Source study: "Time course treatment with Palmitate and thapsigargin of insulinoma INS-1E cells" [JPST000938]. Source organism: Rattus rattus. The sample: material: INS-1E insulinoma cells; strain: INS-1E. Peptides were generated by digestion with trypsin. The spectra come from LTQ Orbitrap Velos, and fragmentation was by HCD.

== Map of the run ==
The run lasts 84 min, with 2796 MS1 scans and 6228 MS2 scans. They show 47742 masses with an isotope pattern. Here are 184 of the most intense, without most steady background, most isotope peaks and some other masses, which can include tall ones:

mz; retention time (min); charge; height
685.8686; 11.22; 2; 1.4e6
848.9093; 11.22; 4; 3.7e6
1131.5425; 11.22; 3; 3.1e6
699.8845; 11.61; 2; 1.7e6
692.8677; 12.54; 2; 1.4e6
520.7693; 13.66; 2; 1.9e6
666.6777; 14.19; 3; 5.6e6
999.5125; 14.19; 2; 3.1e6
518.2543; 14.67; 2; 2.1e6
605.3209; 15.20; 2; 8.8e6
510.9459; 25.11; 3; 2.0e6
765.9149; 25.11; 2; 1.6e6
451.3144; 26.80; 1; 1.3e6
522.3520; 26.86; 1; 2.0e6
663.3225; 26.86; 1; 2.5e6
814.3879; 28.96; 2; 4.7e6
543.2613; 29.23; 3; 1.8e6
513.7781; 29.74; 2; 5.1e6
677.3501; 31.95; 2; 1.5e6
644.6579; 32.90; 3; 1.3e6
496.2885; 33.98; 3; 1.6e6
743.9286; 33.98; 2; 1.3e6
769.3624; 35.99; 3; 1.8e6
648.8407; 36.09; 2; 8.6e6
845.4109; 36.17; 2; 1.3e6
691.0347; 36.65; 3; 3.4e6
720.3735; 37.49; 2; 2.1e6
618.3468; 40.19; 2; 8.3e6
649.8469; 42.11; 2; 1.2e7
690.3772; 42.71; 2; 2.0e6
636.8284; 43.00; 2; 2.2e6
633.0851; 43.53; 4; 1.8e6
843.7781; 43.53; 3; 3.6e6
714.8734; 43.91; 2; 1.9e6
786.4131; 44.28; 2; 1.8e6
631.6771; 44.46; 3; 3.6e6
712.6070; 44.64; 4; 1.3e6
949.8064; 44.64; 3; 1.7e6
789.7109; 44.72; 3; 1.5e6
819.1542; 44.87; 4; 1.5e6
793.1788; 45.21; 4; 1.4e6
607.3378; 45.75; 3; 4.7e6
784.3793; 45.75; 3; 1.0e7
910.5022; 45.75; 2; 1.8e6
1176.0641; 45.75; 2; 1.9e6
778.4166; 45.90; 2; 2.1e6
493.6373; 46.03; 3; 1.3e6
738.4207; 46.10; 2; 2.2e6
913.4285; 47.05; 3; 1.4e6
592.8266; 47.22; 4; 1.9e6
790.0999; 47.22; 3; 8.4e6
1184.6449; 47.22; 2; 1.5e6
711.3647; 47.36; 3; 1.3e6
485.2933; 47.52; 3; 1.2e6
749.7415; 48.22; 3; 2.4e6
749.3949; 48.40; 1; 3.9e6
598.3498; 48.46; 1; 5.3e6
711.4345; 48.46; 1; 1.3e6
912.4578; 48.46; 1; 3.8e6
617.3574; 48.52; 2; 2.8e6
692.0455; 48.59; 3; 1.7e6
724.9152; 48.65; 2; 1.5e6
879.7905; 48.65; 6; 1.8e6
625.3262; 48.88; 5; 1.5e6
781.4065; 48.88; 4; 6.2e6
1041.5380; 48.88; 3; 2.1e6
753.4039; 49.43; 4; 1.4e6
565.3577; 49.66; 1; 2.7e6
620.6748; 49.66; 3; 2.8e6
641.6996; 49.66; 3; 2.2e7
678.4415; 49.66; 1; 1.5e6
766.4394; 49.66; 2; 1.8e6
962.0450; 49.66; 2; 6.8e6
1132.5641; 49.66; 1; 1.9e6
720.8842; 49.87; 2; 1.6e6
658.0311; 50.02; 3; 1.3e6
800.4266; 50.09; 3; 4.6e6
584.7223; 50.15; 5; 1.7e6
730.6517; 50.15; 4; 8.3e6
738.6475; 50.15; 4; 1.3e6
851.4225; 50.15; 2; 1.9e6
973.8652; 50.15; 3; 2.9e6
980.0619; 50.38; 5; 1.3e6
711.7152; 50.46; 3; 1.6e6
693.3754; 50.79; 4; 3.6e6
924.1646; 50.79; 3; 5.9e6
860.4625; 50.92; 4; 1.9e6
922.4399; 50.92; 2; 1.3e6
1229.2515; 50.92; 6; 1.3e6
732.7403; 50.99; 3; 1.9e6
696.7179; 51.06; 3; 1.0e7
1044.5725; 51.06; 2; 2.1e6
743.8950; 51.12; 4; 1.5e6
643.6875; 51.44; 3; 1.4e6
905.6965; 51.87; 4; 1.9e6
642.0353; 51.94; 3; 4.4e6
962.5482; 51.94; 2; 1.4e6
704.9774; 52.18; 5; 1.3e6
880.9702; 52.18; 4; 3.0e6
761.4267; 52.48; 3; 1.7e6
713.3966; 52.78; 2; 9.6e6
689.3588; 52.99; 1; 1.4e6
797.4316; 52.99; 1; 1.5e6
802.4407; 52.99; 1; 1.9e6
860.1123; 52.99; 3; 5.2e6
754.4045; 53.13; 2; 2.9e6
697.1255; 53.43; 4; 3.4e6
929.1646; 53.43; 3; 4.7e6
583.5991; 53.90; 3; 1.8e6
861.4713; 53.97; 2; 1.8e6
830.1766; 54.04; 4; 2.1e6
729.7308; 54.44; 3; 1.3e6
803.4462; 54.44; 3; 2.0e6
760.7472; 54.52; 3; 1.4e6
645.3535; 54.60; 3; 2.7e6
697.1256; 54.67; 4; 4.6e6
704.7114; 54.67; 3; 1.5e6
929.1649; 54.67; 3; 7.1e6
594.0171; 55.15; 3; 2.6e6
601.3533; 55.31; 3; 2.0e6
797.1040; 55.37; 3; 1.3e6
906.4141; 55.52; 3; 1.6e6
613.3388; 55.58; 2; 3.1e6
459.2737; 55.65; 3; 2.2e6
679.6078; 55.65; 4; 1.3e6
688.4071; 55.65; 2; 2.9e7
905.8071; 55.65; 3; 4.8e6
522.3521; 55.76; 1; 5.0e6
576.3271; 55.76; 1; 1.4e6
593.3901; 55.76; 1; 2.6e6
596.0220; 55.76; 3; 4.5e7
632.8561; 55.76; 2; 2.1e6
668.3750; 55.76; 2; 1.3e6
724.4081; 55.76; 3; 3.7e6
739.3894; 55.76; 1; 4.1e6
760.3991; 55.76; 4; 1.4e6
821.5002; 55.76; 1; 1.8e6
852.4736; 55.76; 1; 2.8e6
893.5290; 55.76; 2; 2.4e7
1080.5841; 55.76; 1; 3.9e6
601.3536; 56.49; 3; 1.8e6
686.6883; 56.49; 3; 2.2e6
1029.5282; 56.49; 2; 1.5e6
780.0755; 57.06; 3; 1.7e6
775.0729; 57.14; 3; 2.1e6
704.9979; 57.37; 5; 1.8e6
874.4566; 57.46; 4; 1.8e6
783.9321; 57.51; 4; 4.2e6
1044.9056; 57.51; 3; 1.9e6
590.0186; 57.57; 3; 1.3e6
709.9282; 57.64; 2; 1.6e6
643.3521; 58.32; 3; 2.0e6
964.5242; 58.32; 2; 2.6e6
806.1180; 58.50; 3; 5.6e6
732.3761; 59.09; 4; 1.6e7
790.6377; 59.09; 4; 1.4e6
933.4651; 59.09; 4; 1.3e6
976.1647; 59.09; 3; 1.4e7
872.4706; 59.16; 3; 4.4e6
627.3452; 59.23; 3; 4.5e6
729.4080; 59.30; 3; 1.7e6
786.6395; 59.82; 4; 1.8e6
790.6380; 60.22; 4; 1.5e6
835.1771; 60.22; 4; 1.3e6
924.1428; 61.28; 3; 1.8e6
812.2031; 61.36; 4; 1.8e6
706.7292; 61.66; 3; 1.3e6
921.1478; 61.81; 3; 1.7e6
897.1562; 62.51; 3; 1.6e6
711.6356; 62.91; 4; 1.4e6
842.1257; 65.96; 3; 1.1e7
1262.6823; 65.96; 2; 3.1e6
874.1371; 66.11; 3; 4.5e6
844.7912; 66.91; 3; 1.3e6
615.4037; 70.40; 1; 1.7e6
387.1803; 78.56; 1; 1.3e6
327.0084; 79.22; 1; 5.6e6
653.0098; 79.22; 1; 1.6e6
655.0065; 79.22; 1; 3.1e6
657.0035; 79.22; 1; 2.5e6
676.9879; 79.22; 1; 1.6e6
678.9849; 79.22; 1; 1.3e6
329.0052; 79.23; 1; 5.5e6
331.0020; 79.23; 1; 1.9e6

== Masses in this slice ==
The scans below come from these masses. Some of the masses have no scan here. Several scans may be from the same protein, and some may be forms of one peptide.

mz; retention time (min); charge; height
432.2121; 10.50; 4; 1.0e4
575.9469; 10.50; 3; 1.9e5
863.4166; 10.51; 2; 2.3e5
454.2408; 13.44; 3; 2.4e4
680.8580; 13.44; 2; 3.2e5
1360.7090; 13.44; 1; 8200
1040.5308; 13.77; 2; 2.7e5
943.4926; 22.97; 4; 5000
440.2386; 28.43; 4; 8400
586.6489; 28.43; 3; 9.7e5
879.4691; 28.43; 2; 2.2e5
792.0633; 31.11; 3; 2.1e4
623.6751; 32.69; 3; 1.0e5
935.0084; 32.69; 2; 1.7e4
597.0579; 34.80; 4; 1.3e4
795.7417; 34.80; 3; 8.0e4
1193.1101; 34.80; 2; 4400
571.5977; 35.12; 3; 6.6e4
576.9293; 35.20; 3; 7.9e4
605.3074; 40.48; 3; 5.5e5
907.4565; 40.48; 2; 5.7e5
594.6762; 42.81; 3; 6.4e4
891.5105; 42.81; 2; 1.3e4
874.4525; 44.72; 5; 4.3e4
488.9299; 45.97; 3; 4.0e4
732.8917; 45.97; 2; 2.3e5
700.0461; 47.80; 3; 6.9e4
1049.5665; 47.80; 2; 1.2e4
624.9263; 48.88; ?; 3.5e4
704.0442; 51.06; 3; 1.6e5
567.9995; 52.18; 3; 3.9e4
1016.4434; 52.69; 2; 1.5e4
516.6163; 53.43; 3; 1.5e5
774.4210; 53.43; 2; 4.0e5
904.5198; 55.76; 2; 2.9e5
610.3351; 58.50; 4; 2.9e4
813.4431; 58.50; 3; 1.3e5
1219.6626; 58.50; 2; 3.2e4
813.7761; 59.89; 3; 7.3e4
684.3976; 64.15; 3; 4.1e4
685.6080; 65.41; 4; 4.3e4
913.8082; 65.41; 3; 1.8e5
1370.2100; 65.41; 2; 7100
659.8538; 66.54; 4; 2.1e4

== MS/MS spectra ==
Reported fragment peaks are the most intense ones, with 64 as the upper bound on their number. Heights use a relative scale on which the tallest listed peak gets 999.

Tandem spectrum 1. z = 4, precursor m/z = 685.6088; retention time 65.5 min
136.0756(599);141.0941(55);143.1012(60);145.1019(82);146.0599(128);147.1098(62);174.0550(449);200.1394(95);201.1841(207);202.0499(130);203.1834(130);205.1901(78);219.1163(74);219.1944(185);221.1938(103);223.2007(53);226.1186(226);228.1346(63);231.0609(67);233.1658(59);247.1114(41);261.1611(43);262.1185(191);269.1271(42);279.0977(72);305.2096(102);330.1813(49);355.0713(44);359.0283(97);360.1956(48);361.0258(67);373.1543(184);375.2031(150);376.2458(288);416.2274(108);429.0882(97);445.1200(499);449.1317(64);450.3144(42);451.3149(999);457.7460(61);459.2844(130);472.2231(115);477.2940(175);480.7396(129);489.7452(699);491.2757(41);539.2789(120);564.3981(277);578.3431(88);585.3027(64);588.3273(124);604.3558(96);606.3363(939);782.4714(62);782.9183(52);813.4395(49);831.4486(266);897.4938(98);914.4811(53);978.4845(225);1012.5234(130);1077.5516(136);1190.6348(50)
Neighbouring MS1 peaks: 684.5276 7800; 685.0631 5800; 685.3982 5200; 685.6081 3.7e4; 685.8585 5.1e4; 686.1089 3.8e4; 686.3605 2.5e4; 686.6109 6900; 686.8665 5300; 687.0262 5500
Peak identities: 451.3149 y1+, 564.3981 y2+, 782.4714 y3+, 897.4938 y4+, 1012.5234 y5+, 376.2458 b1+, 477.2940 b2+, 606.3363 b3+, 831.4486 b5+, 978.4845 b6+, 1077.5516 b7+, 1190.6348 b8+, 459.2844 b2-H2O+, 588.3273 b3-H2O+, 813.4395 b5-H2O+, 914.4811 b6-CH4SO+, 578.3431 a3+, 200.1394 int NL-CO, 219.1163 int M[Oxidation]V-CO, 226.1186 int PQ, 228.1346 int NL, 231.0609 int DD, 233.1658 int LF-CO, 247.1114 int M[Oxidation]V, 261.1611 int LF, 262.1185 int FN, 279.0977 int YD, 360.1956 int M[Oxidation]VL, 373.1543 int PQM[Oxidation], 375.2031 int LFN, 449.1317 int DDW[Dioxidation], 472.2231 int PQM[Oxidation]V, 585.3027 int PQM[Oxidation]VL, 136.0756 Y immonium, 305.2096 whole tag
Ranked matches:
- [iTRAQ8plex]-ATEPQM[Oxidation]VLFNLYDDW[Dioxidation]LK[iTRAQ8plex], 90%

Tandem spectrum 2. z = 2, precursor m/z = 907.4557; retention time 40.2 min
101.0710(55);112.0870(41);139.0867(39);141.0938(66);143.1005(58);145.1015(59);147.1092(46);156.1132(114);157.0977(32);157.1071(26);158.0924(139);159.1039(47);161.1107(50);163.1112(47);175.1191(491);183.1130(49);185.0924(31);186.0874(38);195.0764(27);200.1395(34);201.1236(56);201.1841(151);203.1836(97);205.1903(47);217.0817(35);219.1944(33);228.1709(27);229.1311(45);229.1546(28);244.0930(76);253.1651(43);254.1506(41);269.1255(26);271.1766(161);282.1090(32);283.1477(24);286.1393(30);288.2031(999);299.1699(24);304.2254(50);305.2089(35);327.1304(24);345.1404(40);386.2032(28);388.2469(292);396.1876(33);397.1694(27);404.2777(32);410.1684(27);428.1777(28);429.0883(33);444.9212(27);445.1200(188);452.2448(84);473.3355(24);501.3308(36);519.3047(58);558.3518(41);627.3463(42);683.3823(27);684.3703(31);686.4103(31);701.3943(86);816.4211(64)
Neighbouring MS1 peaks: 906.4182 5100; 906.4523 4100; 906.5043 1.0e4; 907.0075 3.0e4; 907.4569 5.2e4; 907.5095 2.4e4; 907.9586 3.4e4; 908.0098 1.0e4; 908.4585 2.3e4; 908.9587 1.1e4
Peak identities: 175.1191 y1+, 288.2031 y2+, 701.3943 y6+, 816.4211 y7+, 452.2448 b1+, 157.1071 y1-H2O+, 158.0924 y1-NH3+, 271.1766 y2-NH3+, 386.2032 y3-NH3+, 683.3823 y6-H2O+, 684.3703 y6-NH3+, 501.3308 b2-CH4SO+, 558.3518 b3-CH4SO+, 686.4103 b4-CH4SO+, 186.0874 int GQ, 217.0817 int TD, 244.0930 int DQ, 286.1393 int VAD, 299.1699 int LGQ, 327.1304 int TDQ-H2O, 345.1404 int TDQ, 101.0710 Q immonium, 112.0870 R-NH3 immonium, 305.2089 whole tag
Ranked matches:
- [iTRAQ8plex]-M[Oxidation]LGQM[Oxidation]TDQVADLR, 90%

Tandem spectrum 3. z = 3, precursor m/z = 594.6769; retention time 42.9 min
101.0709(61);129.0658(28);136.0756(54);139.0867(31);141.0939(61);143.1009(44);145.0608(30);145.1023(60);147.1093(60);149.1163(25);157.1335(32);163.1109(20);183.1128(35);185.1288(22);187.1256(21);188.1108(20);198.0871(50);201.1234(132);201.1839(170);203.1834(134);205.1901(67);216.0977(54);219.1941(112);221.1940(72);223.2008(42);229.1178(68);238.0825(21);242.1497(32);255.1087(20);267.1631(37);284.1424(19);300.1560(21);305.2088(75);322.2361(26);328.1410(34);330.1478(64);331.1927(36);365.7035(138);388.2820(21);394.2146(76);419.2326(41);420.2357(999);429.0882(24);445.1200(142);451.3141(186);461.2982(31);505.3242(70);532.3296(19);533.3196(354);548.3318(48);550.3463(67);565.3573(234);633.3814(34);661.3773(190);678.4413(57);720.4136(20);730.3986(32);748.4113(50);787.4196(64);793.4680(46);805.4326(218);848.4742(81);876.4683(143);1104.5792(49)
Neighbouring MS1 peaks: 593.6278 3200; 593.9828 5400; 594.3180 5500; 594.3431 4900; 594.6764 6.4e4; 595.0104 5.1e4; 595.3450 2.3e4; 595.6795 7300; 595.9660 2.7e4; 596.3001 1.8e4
Peak identities: 451.3141 y1+, 565.3573 y2+, 678.4413 y3+, 793.4680 y4+, 420.2357 b1+, 533.3196 b2+, 661.3773 b3+, 748.4113 b4+, 805.4326 b5+, 876.4683 b6+, 1104.5792 b8+, 548.3318 y2-NH3+, 730.3986 b4-H2O+, 787.4196 b5-H2O+, 505.3242 a2+, 633.3814 a3+, 720.4136 a4+, 848.4742 a6+, 129.0658 int GA, 145.0608 int SG, 157.1335 int AL-CO, 185.1288 int AL, 198.0871 int QS-H2O, 201.1234 int LD-CO, 216.0977 int QS, 229.1178 int LD, 242.1497 int IQ, 300.1560 int ALD, 101.0709 Q immonium, 305.2088 whole tag
Ranked matches:
- [iTRAQ8plex]-DIQSGALDINK[iTRAQ8plex], 99%

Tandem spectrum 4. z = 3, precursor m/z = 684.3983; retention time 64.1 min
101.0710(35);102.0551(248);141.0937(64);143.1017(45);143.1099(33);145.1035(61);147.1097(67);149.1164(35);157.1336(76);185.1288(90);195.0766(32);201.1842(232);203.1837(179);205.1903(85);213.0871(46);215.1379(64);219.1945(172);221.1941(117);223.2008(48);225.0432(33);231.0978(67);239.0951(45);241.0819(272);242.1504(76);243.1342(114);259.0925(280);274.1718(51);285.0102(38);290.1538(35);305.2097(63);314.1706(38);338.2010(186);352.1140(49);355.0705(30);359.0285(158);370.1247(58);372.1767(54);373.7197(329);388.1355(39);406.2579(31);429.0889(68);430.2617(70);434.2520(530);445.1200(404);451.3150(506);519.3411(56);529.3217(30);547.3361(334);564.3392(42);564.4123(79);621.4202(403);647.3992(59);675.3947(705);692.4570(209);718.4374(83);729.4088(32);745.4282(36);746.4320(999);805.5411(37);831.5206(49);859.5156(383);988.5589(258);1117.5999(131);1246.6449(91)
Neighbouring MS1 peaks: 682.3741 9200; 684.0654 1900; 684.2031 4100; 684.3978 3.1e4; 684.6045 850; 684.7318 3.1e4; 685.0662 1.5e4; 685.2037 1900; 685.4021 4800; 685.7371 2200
Peak identities: 451.3150 y1+, 621.4202 y3+, 692.4570 y4+, 805.5411 y5+, 434.2520 b1+, 547.3361 b2+, 675.3947 b3+, 746.4320 b4+, 859.5156 b5+, 988.5589 b6+, 1117.5999 b7+, 1246.6449 b8+, 529.3217 b2-H2O+, 729.4088 b4-NH3+, 406.2579 a1+, 519.3411 a2+, 647.3992 a3+, 718.4374 a4+, 831.5206 a5+, 157.1336 int AL-CO, 185.1288 int AL, 215.1379 int LE-CO, 231.0978 int EE-CO, 241.0819 int EE-H2O, 242.1504 int LQ, 243.1342 int LE, 259.0925 int EE, 314.1706 int ALE, 370.1247 int EEE-H2O, 372.1767 int LEE, 388.1355 int EEE, 101.0710 Q immonium, 102.0551 E immonium, 305.2097 whole tag
Ranked matches:
- [iTRAQ8plex]-ELQALEEELAGLK[iTRAQ8plex], 99%

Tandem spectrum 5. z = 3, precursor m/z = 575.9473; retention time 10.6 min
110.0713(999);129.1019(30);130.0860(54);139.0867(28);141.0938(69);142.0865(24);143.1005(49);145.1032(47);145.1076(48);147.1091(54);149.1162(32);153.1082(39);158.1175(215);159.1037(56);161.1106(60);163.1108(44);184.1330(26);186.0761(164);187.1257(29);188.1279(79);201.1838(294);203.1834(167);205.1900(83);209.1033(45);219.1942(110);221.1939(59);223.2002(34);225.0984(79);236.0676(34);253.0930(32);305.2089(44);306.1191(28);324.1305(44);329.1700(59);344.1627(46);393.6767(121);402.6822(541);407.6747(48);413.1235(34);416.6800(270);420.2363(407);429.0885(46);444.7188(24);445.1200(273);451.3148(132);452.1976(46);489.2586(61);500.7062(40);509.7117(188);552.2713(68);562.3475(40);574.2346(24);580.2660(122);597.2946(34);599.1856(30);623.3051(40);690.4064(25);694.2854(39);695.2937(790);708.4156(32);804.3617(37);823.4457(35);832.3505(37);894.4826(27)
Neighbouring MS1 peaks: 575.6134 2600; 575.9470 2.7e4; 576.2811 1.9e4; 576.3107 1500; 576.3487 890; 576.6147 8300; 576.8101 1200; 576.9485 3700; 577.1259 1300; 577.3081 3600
Peak identities: 451.3148 y1+, 708.4156 y3+, 823.4457 y4+, 894.4826 y5+, 420.2363 b1+, 580.2660 b2+, 695.2937 b3+, 832.3505 b4+, 416.6800 b4++, 452.1976 b5++, 509.7117 b6++, 574.2346 b7++, 562.3475 y2-NH3+, 690.4064 y3-H2O+, 407.6747 b4-H2O++, 500.7062 b6-H2O++, 552.2713 a2+, 804.3617 a4+, 209.1033 int HA, 225.0984 int DH-CO, 253.0930 int DH, 324.1305 int DHA, 413.1235 int C[Carbamidomethyl]DH, 110.0713 H immonium, 305.2089 whole tag
Ranked matches:
- [iTRAQ8plex]-DC[Carbamidomethyl]DHADEQK[iTRAQ8plex], 99%

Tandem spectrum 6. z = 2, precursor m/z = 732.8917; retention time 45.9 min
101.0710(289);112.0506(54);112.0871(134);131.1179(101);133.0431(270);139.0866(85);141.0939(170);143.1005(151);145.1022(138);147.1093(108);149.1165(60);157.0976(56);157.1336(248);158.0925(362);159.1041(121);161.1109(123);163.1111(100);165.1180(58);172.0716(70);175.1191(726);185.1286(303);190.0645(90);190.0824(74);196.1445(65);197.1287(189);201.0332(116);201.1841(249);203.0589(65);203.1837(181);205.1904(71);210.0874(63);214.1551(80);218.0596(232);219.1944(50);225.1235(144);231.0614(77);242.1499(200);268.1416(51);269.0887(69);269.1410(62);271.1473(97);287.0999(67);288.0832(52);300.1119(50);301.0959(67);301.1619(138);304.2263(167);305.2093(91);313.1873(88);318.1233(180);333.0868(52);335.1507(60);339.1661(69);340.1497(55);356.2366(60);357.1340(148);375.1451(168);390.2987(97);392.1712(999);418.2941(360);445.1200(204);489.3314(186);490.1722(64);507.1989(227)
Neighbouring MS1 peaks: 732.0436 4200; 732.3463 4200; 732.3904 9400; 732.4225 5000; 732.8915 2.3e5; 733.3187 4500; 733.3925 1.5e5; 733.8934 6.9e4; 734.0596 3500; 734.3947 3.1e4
Peak identities: 175.1191 y1+, 335.1507 y2+, 392.1712 y3+, 507.1989 y4+, 418.2941 b1+, 489.3314 b2+, 158.0925 y1-NH3+, 318.1233 y2-NH3+, 375.1451 y3-NH3+, 490.1722 y4-NH3+, 390.2987 a1+, 288.0832 int DDG, 313.1873 int ALQ, 333.0868 int DGC[Carbamidomethyl], 101.0710 Q immonium, 112.0871 R-NH3 immonium, 133.0431 C(cam) immonium, 305.2093 whole tag
Ranked matches:
- [iTRAQ8plex]-IALQLDDGC[Carbamidomethyl]R, 99%

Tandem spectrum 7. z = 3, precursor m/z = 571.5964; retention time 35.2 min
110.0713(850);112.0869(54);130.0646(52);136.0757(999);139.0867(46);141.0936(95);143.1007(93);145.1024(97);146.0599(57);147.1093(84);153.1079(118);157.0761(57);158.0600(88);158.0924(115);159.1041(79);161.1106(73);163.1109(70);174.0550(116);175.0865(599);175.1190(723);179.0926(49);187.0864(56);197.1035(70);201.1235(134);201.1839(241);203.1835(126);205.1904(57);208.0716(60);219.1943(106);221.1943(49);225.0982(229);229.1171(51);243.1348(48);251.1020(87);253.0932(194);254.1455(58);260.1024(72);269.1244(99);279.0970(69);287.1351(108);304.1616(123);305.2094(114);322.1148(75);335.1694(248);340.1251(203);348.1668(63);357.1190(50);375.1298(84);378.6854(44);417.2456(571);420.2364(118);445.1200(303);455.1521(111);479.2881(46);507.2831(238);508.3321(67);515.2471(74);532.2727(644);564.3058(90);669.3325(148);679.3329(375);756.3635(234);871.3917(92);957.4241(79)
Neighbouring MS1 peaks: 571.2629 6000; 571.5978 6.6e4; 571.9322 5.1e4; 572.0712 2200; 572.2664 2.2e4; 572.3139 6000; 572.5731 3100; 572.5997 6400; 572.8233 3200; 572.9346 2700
Peak identities: 175.1190 y1+, 304.1616 y2+, 417.2456 y3+, 532.2727 y4+, 669.3325 y5+, 335.1694 y5++, 756.3635 y6+, 378.6854 y6++, 871.3917 y7+, 507.2831 b1+, 564.3058 b2+, 679.3329 b3+, 957.4241 b5+, 158.0924 y1-NH3+, 287.1351 y2-NH3+, 515.2471 y4-NH3+, 479.2881 a1+, 197.1035 int SH-CO, 201.1235 int DI-CO, 225.0982 int SH, 229.1171 int DI, 243.1348 int IE, 251.1020 int DY-CO, 253.0932 int HD, 279.0970 int DY, 322.1148 int DSH-H2O, 340.1251 int DSH, 455.1521 int DSHD, 110.0713 H immonium, 112.0869 R-NH3 immonium, 136.0757 Y immonium, 305.2094 whole tag
Ranked matches:
- [iTRAQ8plex]-W[Oxidation]GDYDSHDIER, 90%

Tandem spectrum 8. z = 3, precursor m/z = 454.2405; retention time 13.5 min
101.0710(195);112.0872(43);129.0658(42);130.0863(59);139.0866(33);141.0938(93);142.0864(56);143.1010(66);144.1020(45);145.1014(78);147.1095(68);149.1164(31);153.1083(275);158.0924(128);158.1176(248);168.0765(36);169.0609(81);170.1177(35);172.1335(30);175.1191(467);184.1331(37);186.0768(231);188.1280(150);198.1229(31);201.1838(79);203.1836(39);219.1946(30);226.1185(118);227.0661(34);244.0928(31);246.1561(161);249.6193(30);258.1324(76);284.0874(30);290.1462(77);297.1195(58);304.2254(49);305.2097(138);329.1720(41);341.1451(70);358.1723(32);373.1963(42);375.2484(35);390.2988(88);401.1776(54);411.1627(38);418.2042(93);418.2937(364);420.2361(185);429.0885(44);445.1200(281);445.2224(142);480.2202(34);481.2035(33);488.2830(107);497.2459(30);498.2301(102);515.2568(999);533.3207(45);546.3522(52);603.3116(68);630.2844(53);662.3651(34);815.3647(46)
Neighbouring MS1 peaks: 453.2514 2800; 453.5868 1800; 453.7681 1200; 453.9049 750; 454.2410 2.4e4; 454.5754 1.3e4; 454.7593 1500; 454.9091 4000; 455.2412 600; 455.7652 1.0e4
Peak identities: 175.1191 y1+, 290.1462 y2+, 418.2042 y3+, 515.2568 y4+, 258.1324 y4++, 630.2844 y5+, 815.3647 y7+, 418.2937 b1+, 546.3522 b2+, 158.0924 y1-NH3+, 401.1776 y3-NH3+, 497.2459 y4-H2O+, 498.2301 y4-NH3+, 249.6193 y4-NH3++, 390.2988 a1+, 198.1229 int PQ-CO, 226.1185 int PQ, 244.0928 int QD, 341.1451 int QDP, 101.0710 Q immonium, 112.0872 R-NH3 immonium, 305.2097 whole tag
Ranked matches:
- [iTRAQ8plex]-IQGQDPQDR, 99%

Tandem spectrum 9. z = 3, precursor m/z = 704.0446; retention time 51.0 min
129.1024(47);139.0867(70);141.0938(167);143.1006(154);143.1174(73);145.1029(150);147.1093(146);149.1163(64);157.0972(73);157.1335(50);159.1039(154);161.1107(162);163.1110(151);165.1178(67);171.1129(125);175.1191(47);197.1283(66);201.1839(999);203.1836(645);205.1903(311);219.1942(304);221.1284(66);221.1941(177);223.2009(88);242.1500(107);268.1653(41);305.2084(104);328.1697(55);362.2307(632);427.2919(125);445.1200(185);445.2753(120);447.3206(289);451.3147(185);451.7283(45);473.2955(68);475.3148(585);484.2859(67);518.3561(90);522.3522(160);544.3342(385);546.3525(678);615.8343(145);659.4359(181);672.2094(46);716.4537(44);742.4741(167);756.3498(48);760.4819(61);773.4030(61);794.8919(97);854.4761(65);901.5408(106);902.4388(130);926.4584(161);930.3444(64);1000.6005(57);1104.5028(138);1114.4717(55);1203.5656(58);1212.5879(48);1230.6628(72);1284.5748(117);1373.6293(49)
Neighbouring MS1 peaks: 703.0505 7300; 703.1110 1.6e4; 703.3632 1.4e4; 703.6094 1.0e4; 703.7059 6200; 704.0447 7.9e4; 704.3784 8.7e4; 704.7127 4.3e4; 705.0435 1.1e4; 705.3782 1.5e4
Peak identities: none made
Ranked matches: no confident match

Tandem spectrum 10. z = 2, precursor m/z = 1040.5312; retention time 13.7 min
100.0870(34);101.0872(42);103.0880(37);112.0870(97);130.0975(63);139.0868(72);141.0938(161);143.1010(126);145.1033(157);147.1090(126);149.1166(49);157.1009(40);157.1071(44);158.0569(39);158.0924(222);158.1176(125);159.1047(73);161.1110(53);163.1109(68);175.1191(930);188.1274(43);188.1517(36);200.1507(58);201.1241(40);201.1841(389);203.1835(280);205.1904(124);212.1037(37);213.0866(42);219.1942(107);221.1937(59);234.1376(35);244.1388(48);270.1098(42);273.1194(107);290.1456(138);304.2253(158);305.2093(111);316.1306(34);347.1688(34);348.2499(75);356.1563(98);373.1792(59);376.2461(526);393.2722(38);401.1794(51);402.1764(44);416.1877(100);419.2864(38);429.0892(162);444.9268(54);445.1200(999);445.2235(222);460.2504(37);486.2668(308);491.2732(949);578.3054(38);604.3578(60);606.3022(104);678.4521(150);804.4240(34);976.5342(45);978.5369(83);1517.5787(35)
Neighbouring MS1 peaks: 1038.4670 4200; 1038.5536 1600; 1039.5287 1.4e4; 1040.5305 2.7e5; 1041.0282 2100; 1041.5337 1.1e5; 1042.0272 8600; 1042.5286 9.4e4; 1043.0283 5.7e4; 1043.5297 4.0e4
Peak identities: none made
Ranked matches: not identified

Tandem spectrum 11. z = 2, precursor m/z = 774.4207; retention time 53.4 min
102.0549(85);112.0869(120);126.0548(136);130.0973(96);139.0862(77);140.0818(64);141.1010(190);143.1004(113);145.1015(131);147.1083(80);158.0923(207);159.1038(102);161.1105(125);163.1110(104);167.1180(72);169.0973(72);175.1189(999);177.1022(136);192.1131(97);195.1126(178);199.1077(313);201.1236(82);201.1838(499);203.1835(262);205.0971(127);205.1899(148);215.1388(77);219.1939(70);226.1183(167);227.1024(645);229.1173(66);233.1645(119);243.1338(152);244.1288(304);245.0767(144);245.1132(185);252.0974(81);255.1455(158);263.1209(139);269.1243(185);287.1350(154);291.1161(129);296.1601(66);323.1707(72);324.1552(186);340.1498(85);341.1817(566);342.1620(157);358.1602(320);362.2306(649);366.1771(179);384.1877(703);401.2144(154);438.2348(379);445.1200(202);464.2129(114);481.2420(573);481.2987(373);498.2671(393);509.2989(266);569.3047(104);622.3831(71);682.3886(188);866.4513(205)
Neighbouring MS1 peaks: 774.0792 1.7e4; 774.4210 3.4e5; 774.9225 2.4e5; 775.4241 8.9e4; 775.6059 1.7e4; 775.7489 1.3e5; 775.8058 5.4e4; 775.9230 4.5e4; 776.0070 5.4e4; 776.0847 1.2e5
Peak identities: 175.1189 y1+, 401.2144 y3+, 498.2671 y4+, 569.3047 y5+, 682.3886 y6+, 362.2306 b1+, 509.2989 b2+, 622.3831 b3+, 866.4513 b5+, 158.0923 y1-NH3+, 287.1350 y2-NH3+, 384.1877 y3-NH3+, 481.2420 y4-NH3+, 324.1552 int PPE, 340.1498 int LED-H2O, 358.1602 int LED, 102.0549 E immonium, 112.0869 R-NH3 immonium
Ranked matches:
- [iTRAQ8plex]-GFLEDLAPPER, 99%

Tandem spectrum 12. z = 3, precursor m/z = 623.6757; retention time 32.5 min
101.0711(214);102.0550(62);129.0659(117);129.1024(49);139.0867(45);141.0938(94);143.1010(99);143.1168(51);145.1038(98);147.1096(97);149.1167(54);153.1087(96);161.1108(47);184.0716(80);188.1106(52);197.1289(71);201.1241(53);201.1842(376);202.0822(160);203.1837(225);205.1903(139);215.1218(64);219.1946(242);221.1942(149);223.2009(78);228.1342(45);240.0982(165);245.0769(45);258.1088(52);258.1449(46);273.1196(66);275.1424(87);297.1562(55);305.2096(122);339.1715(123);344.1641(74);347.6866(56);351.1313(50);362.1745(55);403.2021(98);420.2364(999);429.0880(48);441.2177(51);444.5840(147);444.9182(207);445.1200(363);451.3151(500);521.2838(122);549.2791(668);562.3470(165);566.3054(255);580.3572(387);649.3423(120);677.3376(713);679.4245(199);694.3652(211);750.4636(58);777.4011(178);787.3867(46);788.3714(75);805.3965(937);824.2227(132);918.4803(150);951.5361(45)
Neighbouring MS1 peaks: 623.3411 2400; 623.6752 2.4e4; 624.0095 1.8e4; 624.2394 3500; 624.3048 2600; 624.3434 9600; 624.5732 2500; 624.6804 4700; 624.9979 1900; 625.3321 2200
Peak identities: 451.3151 y1+, 580.3572 y2+, 679.4245 y3+, 750.4636 y4+, 951.5361 y6+, 420.2364 b1+, 549.2791 b2+, 677.3376 b3+, 805.3965 b4+, 918.4803 b5+, 562.3470 y2-H2O+, 787.3867 b4-H2O+, 788.3714 b4-NH3+, 521.2838 a2+, 649.3423 a3+, 777.4011 a4+, 184.0716 int NS-H2O, 202.0822 int NS, 228.1342 int IN, 240.0982 int EQ-H2O, 258.1088 int EQ, 258.1449 int SAV, 273.1196 int NSA, 101.0711 Q immonium, 102.0550 E immonium, 305.2096 whole tag
Ranked matches:
- [iTRAQ8plex]-DEQQINSAVEK[iTRAQ8plex], 99%

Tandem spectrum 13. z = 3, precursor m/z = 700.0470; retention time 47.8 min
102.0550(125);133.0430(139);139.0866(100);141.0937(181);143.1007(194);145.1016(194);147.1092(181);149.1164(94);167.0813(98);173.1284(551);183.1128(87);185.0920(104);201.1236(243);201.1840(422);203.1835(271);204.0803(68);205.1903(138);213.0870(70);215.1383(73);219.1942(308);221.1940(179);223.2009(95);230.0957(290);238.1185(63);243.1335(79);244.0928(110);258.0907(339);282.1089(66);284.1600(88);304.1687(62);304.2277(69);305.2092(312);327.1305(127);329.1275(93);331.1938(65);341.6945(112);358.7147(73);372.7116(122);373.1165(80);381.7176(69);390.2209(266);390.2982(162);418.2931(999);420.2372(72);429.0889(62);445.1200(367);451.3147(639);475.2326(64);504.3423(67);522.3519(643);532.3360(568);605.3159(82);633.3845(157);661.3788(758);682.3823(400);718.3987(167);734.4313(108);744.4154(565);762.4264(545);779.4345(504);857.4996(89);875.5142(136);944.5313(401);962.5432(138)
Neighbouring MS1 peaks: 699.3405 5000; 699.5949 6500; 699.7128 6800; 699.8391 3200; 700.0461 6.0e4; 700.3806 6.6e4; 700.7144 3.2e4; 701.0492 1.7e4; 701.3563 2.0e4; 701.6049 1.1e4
Peak identities: 451.3147 y1+, 522.3519 y2+, 682.3823 y3+, 341.6945 y3++, 779.4345 y4+, 390.2209 y4++, 418.2931 b1+, 532.3360 b2+, 661.3788 b3+, 762.4264 b4+, 875.5142 b5+, 962.5432 b6+, 744.4154 b4-H2O+, 857.4996 b5-H2O+, 944.5313 b6-H2O+, 390.2982 a1+, 504.3423 a2+, 633.3845 a3+, 734.4313 a4+, 173.1284 int IS-CO, 183.1128 int IS-H2O, 185.0920 int DP-CO, 201.1236 int IS, 213.0870 int DP, 215.1383 int TI, 230.0957 int PC[Carbamidomethyl]-CO, 243.1335 int LE, 244.0928 int NE, 258.0907 int PC[Carbamidomethyl], 329.1275 int PC[Carbamidomethyl]A, 373.1165 int DPC[Carbamidomethyl], 102.0550 E immonium, 133.0430 C(cam) immonium, 305.2092 whole tag
Ranked matches:
- [iTRAQ8plex]-INETISLEDPC[Carbamidomethyl]AK[iTRAQ8plex], 99%

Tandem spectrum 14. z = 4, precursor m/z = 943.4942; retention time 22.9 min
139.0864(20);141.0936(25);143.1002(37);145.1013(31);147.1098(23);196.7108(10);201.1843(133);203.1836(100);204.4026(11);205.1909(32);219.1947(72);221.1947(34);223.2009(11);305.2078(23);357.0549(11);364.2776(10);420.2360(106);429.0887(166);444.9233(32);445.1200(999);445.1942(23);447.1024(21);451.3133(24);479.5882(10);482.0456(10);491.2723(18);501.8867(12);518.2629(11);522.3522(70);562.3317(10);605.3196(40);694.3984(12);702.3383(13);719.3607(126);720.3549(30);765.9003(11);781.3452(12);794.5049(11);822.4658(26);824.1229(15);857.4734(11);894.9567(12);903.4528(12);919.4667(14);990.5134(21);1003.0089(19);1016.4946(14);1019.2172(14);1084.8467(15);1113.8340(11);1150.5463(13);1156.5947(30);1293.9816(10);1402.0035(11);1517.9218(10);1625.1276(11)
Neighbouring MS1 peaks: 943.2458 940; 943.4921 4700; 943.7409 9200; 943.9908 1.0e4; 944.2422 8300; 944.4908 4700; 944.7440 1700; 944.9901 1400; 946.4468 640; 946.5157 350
Peak identities: none made
Ranked matches: none found

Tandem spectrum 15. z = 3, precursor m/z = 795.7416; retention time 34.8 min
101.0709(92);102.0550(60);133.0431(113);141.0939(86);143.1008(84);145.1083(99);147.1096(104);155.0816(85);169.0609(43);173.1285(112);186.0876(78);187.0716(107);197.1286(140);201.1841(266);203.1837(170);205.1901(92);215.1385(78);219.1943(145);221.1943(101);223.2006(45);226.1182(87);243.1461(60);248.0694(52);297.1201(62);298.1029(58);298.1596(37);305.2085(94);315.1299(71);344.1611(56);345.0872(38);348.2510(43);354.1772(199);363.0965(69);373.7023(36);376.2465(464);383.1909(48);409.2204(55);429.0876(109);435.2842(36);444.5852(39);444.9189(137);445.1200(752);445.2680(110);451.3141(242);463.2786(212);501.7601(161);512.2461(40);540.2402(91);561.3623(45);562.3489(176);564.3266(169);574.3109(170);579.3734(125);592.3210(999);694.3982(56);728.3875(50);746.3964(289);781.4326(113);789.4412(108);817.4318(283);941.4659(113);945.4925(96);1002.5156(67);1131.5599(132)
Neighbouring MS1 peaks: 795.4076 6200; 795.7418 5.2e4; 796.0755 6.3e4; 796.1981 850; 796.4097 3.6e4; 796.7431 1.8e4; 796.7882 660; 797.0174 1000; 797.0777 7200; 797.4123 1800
Peak identities: 451.3141 y1+, 579.3734 y2+, 694.3982 y3+, 781.4326 y4+, 941.4659 y5+, 376.2465 b1+, 463.2786 b2+, 592.3210 b3+, 746.3964 b5+, 817.4318 b6+, 945.4925 b7+, 1002.5156 b8+, 1131.5599 b9+, 561.3623 y2-H2O+, 562.3489 y2-NH3+, 512.2461 y6-NH3++, 445.2680 b2-H2O+, 574.3109 b3-H2O+, 728.3875 b5-H2O+, 348.2510 a1+, 435.2842 a2+, 564.3266 a3+, 789.4412 a6+, 155.0816 int PG, 169.0609 int GE-H2O, 186.0876 int QG, 187.0716 int GE, 197.1286 int IT-H2O, 215.1385 int IT, 226.1182 int PGA, 248.0694 int C[Carbamidomethyl]S, 297.1201 int QGE-H2O, 315.1299 int QGE, 345.0872 int C[Carbamidomethyl]SD-H2O, 354.1772 int PGAQ, 363.0965 int C[Carbamidomethyl]SD, 540.2402 int PGAQGE, 101.0709 Q immonium, 102.0550 E immonium, 133.0431 C(cam) immonium, 305.2085 whole tag
Ranked matches:
- [iTRAQ8plex]-ASEPGAQGEITVC[Carbamidomethyl]SDQK[iTRAQ8plex], 99%

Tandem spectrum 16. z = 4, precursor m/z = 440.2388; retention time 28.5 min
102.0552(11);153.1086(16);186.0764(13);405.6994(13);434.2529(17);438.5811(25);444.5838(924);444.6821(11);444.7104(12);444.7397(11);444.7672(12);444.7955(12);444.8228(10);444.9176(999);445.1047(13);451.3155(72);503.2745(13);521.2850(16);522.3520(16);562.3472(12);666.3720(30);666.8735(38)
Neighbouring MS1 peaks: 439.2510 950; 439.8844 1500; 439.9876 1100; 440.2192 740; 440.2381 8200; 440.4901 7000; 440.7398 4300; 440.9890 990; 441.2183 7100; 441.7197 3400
Peak identities: 451.3155 y1+, 434.2529 b1+, 521.2850 b2+, 562.3472 y2-NH3+, 503.2745 b2-H2O+, 102.0552 E immonium
Ranked matches:
- [iTRAQ8plex]-ESLSEEEAQK[iTRAQ8plex], 90%

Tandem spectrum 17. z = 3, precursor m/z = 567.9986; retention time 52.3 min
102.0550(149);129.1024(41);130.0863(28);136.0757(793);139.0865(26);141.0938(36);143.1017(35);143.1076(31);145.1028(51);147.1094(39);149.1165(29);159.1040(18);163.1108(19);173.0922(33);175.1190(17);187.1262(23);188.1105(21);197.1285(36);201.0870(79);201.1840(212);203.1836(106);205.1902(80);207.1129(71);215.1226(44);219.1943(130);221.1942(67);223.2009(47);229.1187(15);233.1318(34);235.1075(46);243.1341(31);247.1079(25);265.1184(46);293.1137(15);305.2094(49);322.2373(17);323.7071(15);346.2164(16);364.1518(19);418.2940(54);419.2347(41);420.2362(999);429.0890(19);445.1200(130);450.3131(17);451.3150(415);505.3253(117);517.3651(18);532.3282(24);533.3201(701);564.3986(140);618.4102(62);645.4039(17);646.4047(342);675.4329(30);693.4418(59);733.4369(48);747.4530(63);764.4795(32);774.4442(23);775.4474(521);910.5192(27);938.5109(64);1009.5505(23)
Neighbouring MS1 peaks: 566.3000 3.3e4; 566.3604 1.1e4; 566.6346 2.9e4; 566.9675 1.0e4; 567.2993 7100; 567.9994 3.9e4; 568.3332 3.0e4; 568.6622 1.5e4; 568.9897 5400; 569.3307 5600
Peak identities: 451.3150 y1+, 564.3986 y2+, 693.4418 y3+, 764.4795 y4+, 420.2362 b1+, 533.3201 b2+, 646.4047 b3+, 775.4474 b4+, 938.5109 b5+, 1009.5505 b6+, 675.4329 y3-H2O+, 747.4530 y4-NH3+, 910.5192 y5-NH3+, 505.3253 a2+, 618.4102 a3+, 173.0922 int AE-CO, 201.0870 int AE, 207.1129 int YA-CO, 235.1075 int YA, 243.1341 int IE, 265.1184 int EY-CO, 293.1137 int EY, 364.1518 int EYA, 102.0550 E immonium, 136.0757 Y immonium, 305.2094 whole tag
Ranked matches:
- [iTRAQ8plex]-DIIEYAELK[iTRAQ8plex], 99%

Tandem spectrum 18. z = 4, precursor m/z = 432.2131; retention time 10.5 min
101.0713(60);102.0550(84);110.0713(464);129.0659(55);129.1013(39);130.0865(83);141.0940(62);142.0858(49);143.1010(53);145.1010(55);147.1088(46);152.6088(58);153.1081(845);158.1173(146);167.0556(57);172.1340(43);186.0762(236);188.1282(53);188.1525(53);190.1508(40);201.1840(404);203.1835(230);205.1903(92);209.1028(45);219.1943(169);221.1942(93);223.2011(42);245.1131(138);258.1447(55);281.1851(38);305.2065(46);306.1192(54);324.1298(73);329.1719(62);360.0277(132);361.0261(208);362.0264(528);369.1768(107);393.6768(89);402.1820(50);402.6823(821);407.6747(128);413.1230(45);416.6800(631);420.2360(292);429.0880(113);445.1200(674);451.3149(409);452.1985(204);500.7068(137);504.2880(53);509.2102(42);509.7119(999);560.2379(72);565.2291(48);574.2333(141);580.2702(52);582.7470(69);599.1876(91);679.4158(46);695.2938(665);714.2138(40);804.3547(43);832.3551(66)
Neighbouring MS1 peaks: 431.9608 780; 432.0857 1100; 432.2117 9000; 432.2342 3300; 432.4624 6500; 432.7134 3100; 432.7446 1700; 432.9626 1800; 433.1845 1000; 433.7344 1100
The same neutral mass as scan 5, in a different charge state and at about the same time. Shared peaks include scan 5's b2+, b3+, b4+, b4++, b5++, b6++, b7++ and y1+.
Peak identities: 451.3149 y1+, 420.2360 b1+, 580.2702 b2+, 695.2938 b3+, 832.3551 b4+, 416.6800 b4++, 452.1985 b5++, 509.7119 b6++, 574.2333 b7++, 407.6747 b4-H2O++, 500.7068 b6-H2O++, 565.2291 b7-H2O++, 804.3547 a4+, 324.1298 int DHA, 413.1230 int C[Carbamidomethyl]DH, 101.0713 Q immonium, 102.0550 E immonium, 110.0713 H immonium, 305.2065 whole tag
Ranked matches:
- [iTRAQ8plex]-DC[Carbamidomethyl]DHADEQK[iTRAQ8plex], 99%

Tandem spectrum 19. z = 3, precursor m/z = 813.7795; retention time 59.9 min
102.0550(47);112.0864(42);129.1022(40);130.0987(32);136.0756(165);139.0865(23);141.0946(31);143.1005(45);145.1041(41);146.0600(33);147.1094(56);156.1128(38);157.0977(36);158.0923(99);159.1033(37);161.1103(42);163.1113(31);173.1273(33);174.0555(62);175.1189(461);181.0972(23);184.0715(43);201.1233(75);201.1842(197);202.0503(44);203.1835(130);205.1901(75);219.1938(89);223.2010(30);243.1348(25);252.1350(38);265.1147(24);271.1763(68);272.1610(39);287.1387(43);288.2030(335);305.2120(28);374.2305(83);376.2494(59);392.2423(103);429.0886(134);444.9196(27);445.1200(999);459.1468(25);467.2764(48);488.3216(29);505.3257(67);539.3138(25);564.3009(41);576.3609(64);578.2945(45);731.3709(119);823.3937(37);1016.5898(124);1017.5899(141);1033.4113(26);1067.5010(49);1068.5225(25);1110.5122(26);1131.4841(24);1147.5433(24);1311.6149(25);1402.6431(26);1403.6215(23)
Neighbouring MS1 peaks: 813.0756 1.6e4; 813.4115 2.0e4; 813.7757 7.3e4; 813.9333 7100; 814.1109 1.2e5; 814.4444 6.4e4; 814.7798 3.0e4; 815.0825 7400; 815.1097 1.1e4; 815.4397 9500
Peak identities: none made
Ranked matches: unassigned

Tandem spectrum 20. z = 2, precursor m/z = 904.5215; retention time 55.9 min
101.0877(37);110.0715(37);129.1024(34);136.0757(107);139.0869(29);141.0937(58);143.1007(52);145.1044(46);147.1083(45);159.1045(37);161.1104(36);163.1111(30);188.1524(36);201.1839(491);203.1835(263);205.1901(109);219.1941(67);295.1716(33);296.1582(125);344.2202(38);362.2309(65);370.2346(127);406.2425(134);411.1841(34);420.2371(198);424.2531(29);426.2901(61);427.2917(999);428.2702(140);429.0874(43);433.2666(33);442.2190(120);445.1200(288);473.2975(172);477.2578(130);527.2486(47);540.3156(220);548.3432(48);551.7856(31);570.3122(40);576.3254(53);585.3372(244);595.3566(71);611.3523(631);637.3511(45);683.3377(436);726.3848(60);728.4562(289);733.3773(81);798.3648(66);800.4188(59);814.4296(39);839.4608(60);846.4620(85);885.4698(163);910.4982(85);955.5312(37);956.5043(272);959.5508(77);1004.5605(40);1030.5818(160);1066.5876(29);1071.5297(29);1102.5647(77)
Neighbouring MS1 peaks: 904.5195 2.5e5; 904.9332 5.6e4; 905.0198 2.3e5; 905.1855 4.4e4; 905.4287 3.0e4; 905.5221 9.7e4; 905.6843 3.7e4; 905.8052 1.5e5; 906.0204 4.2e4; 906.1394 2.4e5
Peak identities: none made
Ranked matches: unknown

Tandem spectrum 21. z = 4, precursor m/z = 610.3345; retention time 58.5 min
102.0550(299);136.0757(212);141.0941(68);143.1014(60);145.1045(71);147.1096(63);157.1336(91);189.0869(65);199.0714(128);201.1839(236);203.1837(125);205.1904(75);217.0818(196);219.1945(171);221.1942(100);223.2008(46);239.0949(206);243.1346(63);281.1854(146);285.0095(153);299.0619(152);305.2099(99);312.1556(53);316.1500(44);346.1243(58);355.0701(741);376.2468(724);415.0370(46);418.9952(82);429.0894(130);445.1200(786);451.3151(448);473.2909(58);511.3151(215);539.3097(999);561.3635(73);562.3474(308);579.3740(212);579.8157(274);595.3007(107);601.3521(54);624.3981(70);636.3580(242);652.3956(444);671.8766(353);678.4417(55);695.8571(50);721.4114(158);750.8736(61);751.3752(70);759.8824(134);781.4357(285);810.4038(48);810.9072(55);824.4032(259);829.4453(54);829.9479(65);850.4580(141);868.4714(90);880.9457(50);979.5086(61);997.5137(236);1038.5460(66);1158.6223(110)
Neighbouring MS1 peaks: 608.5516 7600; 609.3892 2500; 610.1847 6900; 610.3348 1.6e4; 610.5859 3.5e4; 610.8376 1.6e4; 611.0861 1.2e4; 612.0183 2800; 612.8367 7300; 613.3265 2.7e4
Peak identities: 451.3151 y1+, 579.3740 y2+, 678.4417 y3+, 1158.6223 y7+, 579.8157 y7++, 636.3580 y8++, 671.8766 y9++, 721.4114 y10++, 829.4453 y12++, 376.2468 b1+, 539.3097 b2+, 652.3956 b3+, 781.4357 b4+, 868.4714 b5+, 997.5137 b6+, 561.3635 y2-H2O+, 562.3474 y2-NH3+, 850.4580 b5-H2O+, 979.5086 b6-H2O+, 511.3151 a2+, 624.3981 a3+, 189.0869 int ES-CO, 199.0714 int ES-H2O, 217.0818 int ES, 243.1346 int LE, 316.1500 int SEV, 346.1243 int ESE, 102.0550 E immonium, 136.0757 Y immonium, 305.2099 whole tag, 829.9479 y12++ 13C
Ranked matches:
- [iTRAQ8plex]-AYLESEVAISEELVQK[iTRAQ8plex] plus a sodium ion in place of a proton (+21.982 Da), site not determined, 90%

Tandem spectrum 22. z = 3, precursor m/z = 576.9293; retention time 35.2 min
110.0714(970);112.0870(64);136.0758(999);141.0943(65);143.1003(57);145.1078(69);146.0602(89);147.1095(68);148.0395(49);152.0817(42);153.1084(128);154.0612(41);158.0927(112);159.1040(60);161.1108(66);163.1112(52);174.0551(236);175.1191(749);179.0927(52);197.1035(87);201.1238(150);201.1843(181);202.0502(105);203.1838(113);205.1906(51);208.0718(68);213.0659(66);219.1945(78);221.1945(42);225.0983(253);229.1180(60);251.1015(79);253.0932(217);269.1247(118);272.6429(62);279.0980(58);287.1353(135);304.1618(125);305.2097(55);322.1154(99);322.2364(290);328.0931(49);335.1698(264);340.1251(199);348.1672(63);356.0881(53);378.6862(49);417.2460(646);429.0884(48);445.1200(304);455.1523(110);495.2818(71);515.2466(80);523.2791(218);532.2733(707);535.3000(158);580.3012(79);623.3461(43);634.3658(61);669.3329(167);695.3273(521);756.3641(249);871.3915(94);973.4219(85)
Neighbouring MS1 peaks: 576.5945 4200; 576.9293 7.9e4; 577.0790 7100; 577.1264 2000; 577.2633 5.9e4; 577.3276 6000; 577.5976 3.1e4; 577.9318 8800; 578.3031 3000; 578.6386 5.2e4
Against scan 7, this peptide measures about 16.00 Da heavier. Recurring here: that scan's y2+, y3+, y4+, y5+, y5++, y6+, y6++ and y7+. Shifted by that mass: that scan's b1+ to 523.2791, b2+ to 580.3012, b3+ to 695.3273, b5+ to 973.4219.
Peak identities: 175.1191 y1+, 304.1618 y2+, 417.2460 y3+, 532.2733 y4+, 669.3329 y5+, 335.1698 y5++, 756.3641 y6+, 378.6862 y6++, 871.3915 y7+, 523.2791 b1+, 580.3012 b2+, 695.3273 b3+, 973.4219 b5+, 158.0927 y1-NH3+, 287.1353 y2-NH3+, 515.2466 y4-NH3+, 197.1035 int SH-CO, 201.1238 int DI-CO, 225.0983 int SH, 229.1180 int DI, 251.1015 int DY-CO, 253.0932 int HD, 279.0980 int DY, 322.1154 int DSH-H2O, 340.1251 int DSH, 455.1523 int DSHD, 110.0714 H immonium, 112.0870 R-NH3 immonium, 136.0758 Y immonium, 305.2097 whole tag
Ranked matches:
- [iTRAQ8plex]-W[Dioxidation]GDYDSHDIER, 90%

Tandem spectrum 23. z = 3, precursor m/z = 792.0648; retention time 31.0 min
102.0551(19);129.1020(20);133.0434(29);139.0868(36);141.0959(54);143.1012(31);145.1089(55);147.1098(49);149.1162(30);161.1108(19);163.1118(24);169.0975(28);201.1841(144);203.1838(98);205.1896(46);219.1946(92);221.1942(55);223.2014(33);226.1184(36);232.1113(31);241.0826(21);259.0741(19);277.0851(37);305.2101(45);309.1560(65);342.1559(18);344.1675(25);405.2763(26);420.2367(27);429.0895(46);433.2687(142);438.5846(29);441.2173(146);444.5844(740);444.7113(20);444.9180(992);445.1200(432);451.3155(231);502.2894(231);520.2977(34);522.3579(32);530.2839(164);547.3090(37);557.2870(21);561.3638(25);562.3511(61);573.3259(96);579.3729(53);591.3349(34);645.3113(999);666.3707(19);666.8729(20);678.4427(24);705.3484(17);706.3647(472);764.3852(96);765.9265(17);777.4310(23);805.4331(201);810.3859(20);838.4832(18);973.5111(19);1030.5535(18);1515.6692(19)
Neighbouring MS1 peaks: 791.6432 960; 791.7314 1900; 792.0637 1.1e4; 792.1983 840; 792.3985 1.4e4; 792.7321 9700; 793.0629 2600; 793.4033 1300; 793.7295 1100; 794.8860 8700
Peak identities: 451.3155 y1+, 579.3729 y2+, 678.4427 y3+, 838.4832 y4+, 433.2687 b1+, 520.2977 b2+, 591.3349 b3+, 706.3647 b4+, 805.4331 b5+, 973.5111 b7+, 1030.5535 b8+, 561.3638 y2-H2O+, 562.3511 y2-NH3+, 502.2894 b2-H2O+, 573.3259 b3-H2O+, 405.2763 a1+, 777.4310 a5+, 226.1184 int PAG, 102.0551 E immonium, 133.0434 C(cam) immonium, 305.2101 whole tag
Ranked matches:
- [iTRAQ8plex]-QSADVPAGTM[Oxidation]EEC[Carbamidomethyl]VQK[iTRAQ8plex], 99%

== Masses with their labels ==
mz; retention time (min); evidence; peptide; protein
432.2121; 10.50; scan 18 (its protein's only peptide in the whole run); [iTRAQ8plex]-DC[Carbamidomethyl]DHADEQK[iTRAQ8plex]; Cnbp (rests on one peptide)
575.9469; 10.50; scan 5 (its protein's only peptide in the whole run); [iTRAQ8plex]-DC[Carbamidomethyl]DHADEQK[iTRAQ8plex]; Cnbp (rests on one peptide)
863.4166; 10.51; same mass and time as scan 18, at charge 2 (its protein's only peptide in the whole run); [iTRAQ8plex]-DC[Carbamidomethyl]DHADEQK[iTRAQ8plex]; Cnbp (rests on one peptide)
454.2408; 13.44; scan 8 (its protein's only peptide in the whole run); [iTRAQ8plex]-IQGQDPQDR; Mrc2 (rests on one peptide)
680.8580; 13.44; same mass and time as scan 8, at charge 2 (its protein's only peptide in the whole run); [iTRAQ8plex]-IQGQDPQDR; Mrc2 (rests on one peptide)
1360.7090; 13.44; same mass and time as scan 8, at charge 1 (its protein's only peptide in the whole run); [iTRAQ8plex]-IQGQDPQDR; Mrc2 (rests on one peptide)
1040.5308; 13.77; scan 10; unlabelled; -
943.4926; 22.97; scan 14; unlabelled; -
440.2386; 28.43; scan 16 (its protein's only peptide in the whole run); [iTRAQ8plex]-ESLSEEEAQK[iTRAQ8plex]; Srrt (rests on one peptide)
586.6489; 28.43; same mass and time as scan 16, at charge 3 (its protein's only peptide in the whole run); [iTRAQ8plex]-ESLSEEEAQK[iTRAQ8plex]; Srrt (rests on one peptide)
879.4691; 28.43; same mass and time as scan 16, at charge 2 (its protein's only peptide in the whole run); [iTRAQ8plex]-ESLSEEEAQK[iTRAQ8plex]; Srrt (rests on one peptide)
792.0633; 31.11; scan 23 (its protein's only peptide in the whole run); [iTRAQ8plex]-QSADVPAGTM[Oxidation]EEC[Carbamidomethyl]VQK[iTRAQ8plex]; Dnajc24 (rests on one peptide)
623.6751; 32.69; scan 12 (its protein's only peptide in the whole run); [iTRAQ8plex]-DEQQINSAVEK[iTRAQ8plex]; Hsdl2 (rests on one peptide)
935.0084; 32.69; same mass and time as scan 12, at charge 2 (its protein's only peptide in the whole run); [iTRAQ8plex]-DEQQINSAVEK[iTRAQ8plex]; Hsdl2 (rests on one peptide)
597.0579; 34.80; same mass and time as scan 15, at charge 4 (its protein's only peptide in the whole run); [iTRAQ8plex]-ASEPGAQGEITVC[Carbamidomethyl]SDQK[iTRAQ8plex]; Ddx24 (rests on one peptide)
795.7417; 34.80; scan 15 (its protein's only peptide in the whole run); [iTRAQ8plex]-ASEPGAQGEITVC[Carbamidomethyl]SDQK[iTRAQ8plex]; Ddx24 (rests on one peptide)
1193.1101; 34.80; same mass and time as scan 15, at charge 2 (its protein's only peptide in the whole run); [iTRAQ8plex]-ASEPGAQGEITVC[Carbamidomethyl]SDQK[iTRAQ8plex]; Ddx24 (rests on one peptide)
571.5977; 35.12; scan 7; [iTRAQ8plex]-W[Oxidation]GDYDSHDIER; Prpf8
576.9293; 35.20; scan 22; [iTRAQ8plex]-W[Dioxidation]GDYDSHDIER; Prpf8
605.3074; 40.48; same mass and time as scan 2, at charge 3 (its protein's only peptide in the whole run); [iTRAQ8plex]-M[Oxidation]LGQM[Oxidation]TDQVADLR; Vcl (rests on one peptide)
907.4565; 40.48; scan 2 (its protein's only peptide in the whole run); [iTRAQ8plex]-M[Oxidation]LGQM[Oxidation]TDQVADLR; Vcl (rests on one peptide)
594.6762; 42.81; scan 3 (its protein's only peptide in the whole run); [iTRAQ8plex]-DIQSGALDINK[iTRAQ8plex]; Lcorl (rests on one peptide)
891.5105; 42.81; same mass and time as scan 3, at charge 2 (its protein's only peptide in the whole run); [iTRAQ8plex]-DIQSGALDINK[iTRAQ8plex]; Lcorl (rests on one peptide)
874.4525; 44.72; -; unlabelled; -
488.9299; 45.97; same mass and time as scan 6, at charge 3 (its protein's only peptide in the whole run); [iTRAQ8plex]-IALQLDDGC[Carbamidomethyl]R; Aspscr1 (rests on one peptide)
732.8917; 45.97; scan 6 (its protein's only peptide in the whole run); [iTRAQ8plex]-IALQLDDGC[Carbamidomethyl]R; Aspscr1 (rests on one peptide)
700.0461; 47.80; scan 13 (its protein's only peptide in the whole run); [iTRAQ8plex]-INETISLEDPC[Carbamidomethyl]AK[iTRAQ8plex]; Ranbp6 (rests on one peptide)
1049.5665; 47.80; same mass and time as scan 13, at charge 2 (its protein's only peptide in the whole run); [iTRAQ8plex]-INETISLEDPC[Carbamidomethyl]AK[iTRAQ8plex]; Ranbp6 (rests on one peptide)
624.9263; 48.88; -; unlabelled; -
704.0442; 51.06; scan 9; unlabelled; -
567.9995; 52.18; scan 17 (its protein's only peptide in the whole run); [iTRAQ8plex]-DIIEYAELK[iTRAQ8plex]; Cyfip2 (rests on one peptide)
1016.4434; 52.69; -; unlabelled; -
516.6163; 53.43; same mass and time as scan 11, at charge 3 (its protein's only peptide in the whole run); [iTRAQ8plex]-GFLEDLAPPER; Nup98 (rests on one peptide)
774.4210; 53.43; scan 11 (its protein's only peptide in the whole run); [iTRAQ8plex]-GFLEDLAPPER; Nup98 (rests on one peptide)
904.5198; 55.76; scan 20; unlabelled; -
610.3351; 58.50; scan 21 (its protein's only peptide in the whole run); [iTRAQ8plex]-AYLESEVAISEELVQK[iTRAQ8plex] with a sodium ion in place of a proton (+21.982 Da); the site is not settled; Rtn4 (rests on one peptide)
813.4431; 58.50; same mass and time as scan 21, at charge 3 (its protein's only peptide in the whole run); [iTRAQ8plex]-AYLESEVAISEELVQK[iTRAQ8plex] plus a sodium ion in place of a proton (+21.982 Da), site not determined; Rtn4 (rests on one peptide)
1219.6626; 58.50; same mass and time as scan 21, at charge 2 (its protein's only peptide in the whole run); [iTRAQ8plex]-AYLESEVAISEELVQK[iTRAQ8plex] with a sodium ion in place of a proton (+21.982 Da); the site is not settled; Rtn4 (rests on one peptide)
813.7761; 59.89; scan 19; unlabelled; -
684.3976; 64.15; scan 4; [iTRAQ8plex]-ELQALEEELAGLK[iTRAQ8plex]; Smc2
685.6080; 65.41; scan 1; [iTRAQ8plex]-ATEPQM[Oxidation]VLFNLYDDW[Dioxidation]LK[iTRAQ8plex]; Prpf8
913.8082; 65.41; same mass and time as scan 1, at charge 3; [iTRAQ8plex]-ATEPQM[Oxidation]VLFNLYDDW[Dioxidation]LK[iTRAQ8plex]; Prpf8
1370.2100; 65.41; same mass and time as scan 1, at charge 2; [iTRAQ8plex]-ATEPQM[Oxidation]VLFNLYDDW[Dioxidation]LK[iTRAQ8plex]; Prpf8
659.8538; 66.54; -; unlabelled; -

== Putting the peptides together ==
- Scans 1, 7 and 22: 2 peptides of Pre-mRNA-processing-splicing factor 8 (Prpf8, G3V6H2, Rattus norvegicus). These scans cover residues 1668-1678 and 1909-1925 of its 2335 residues.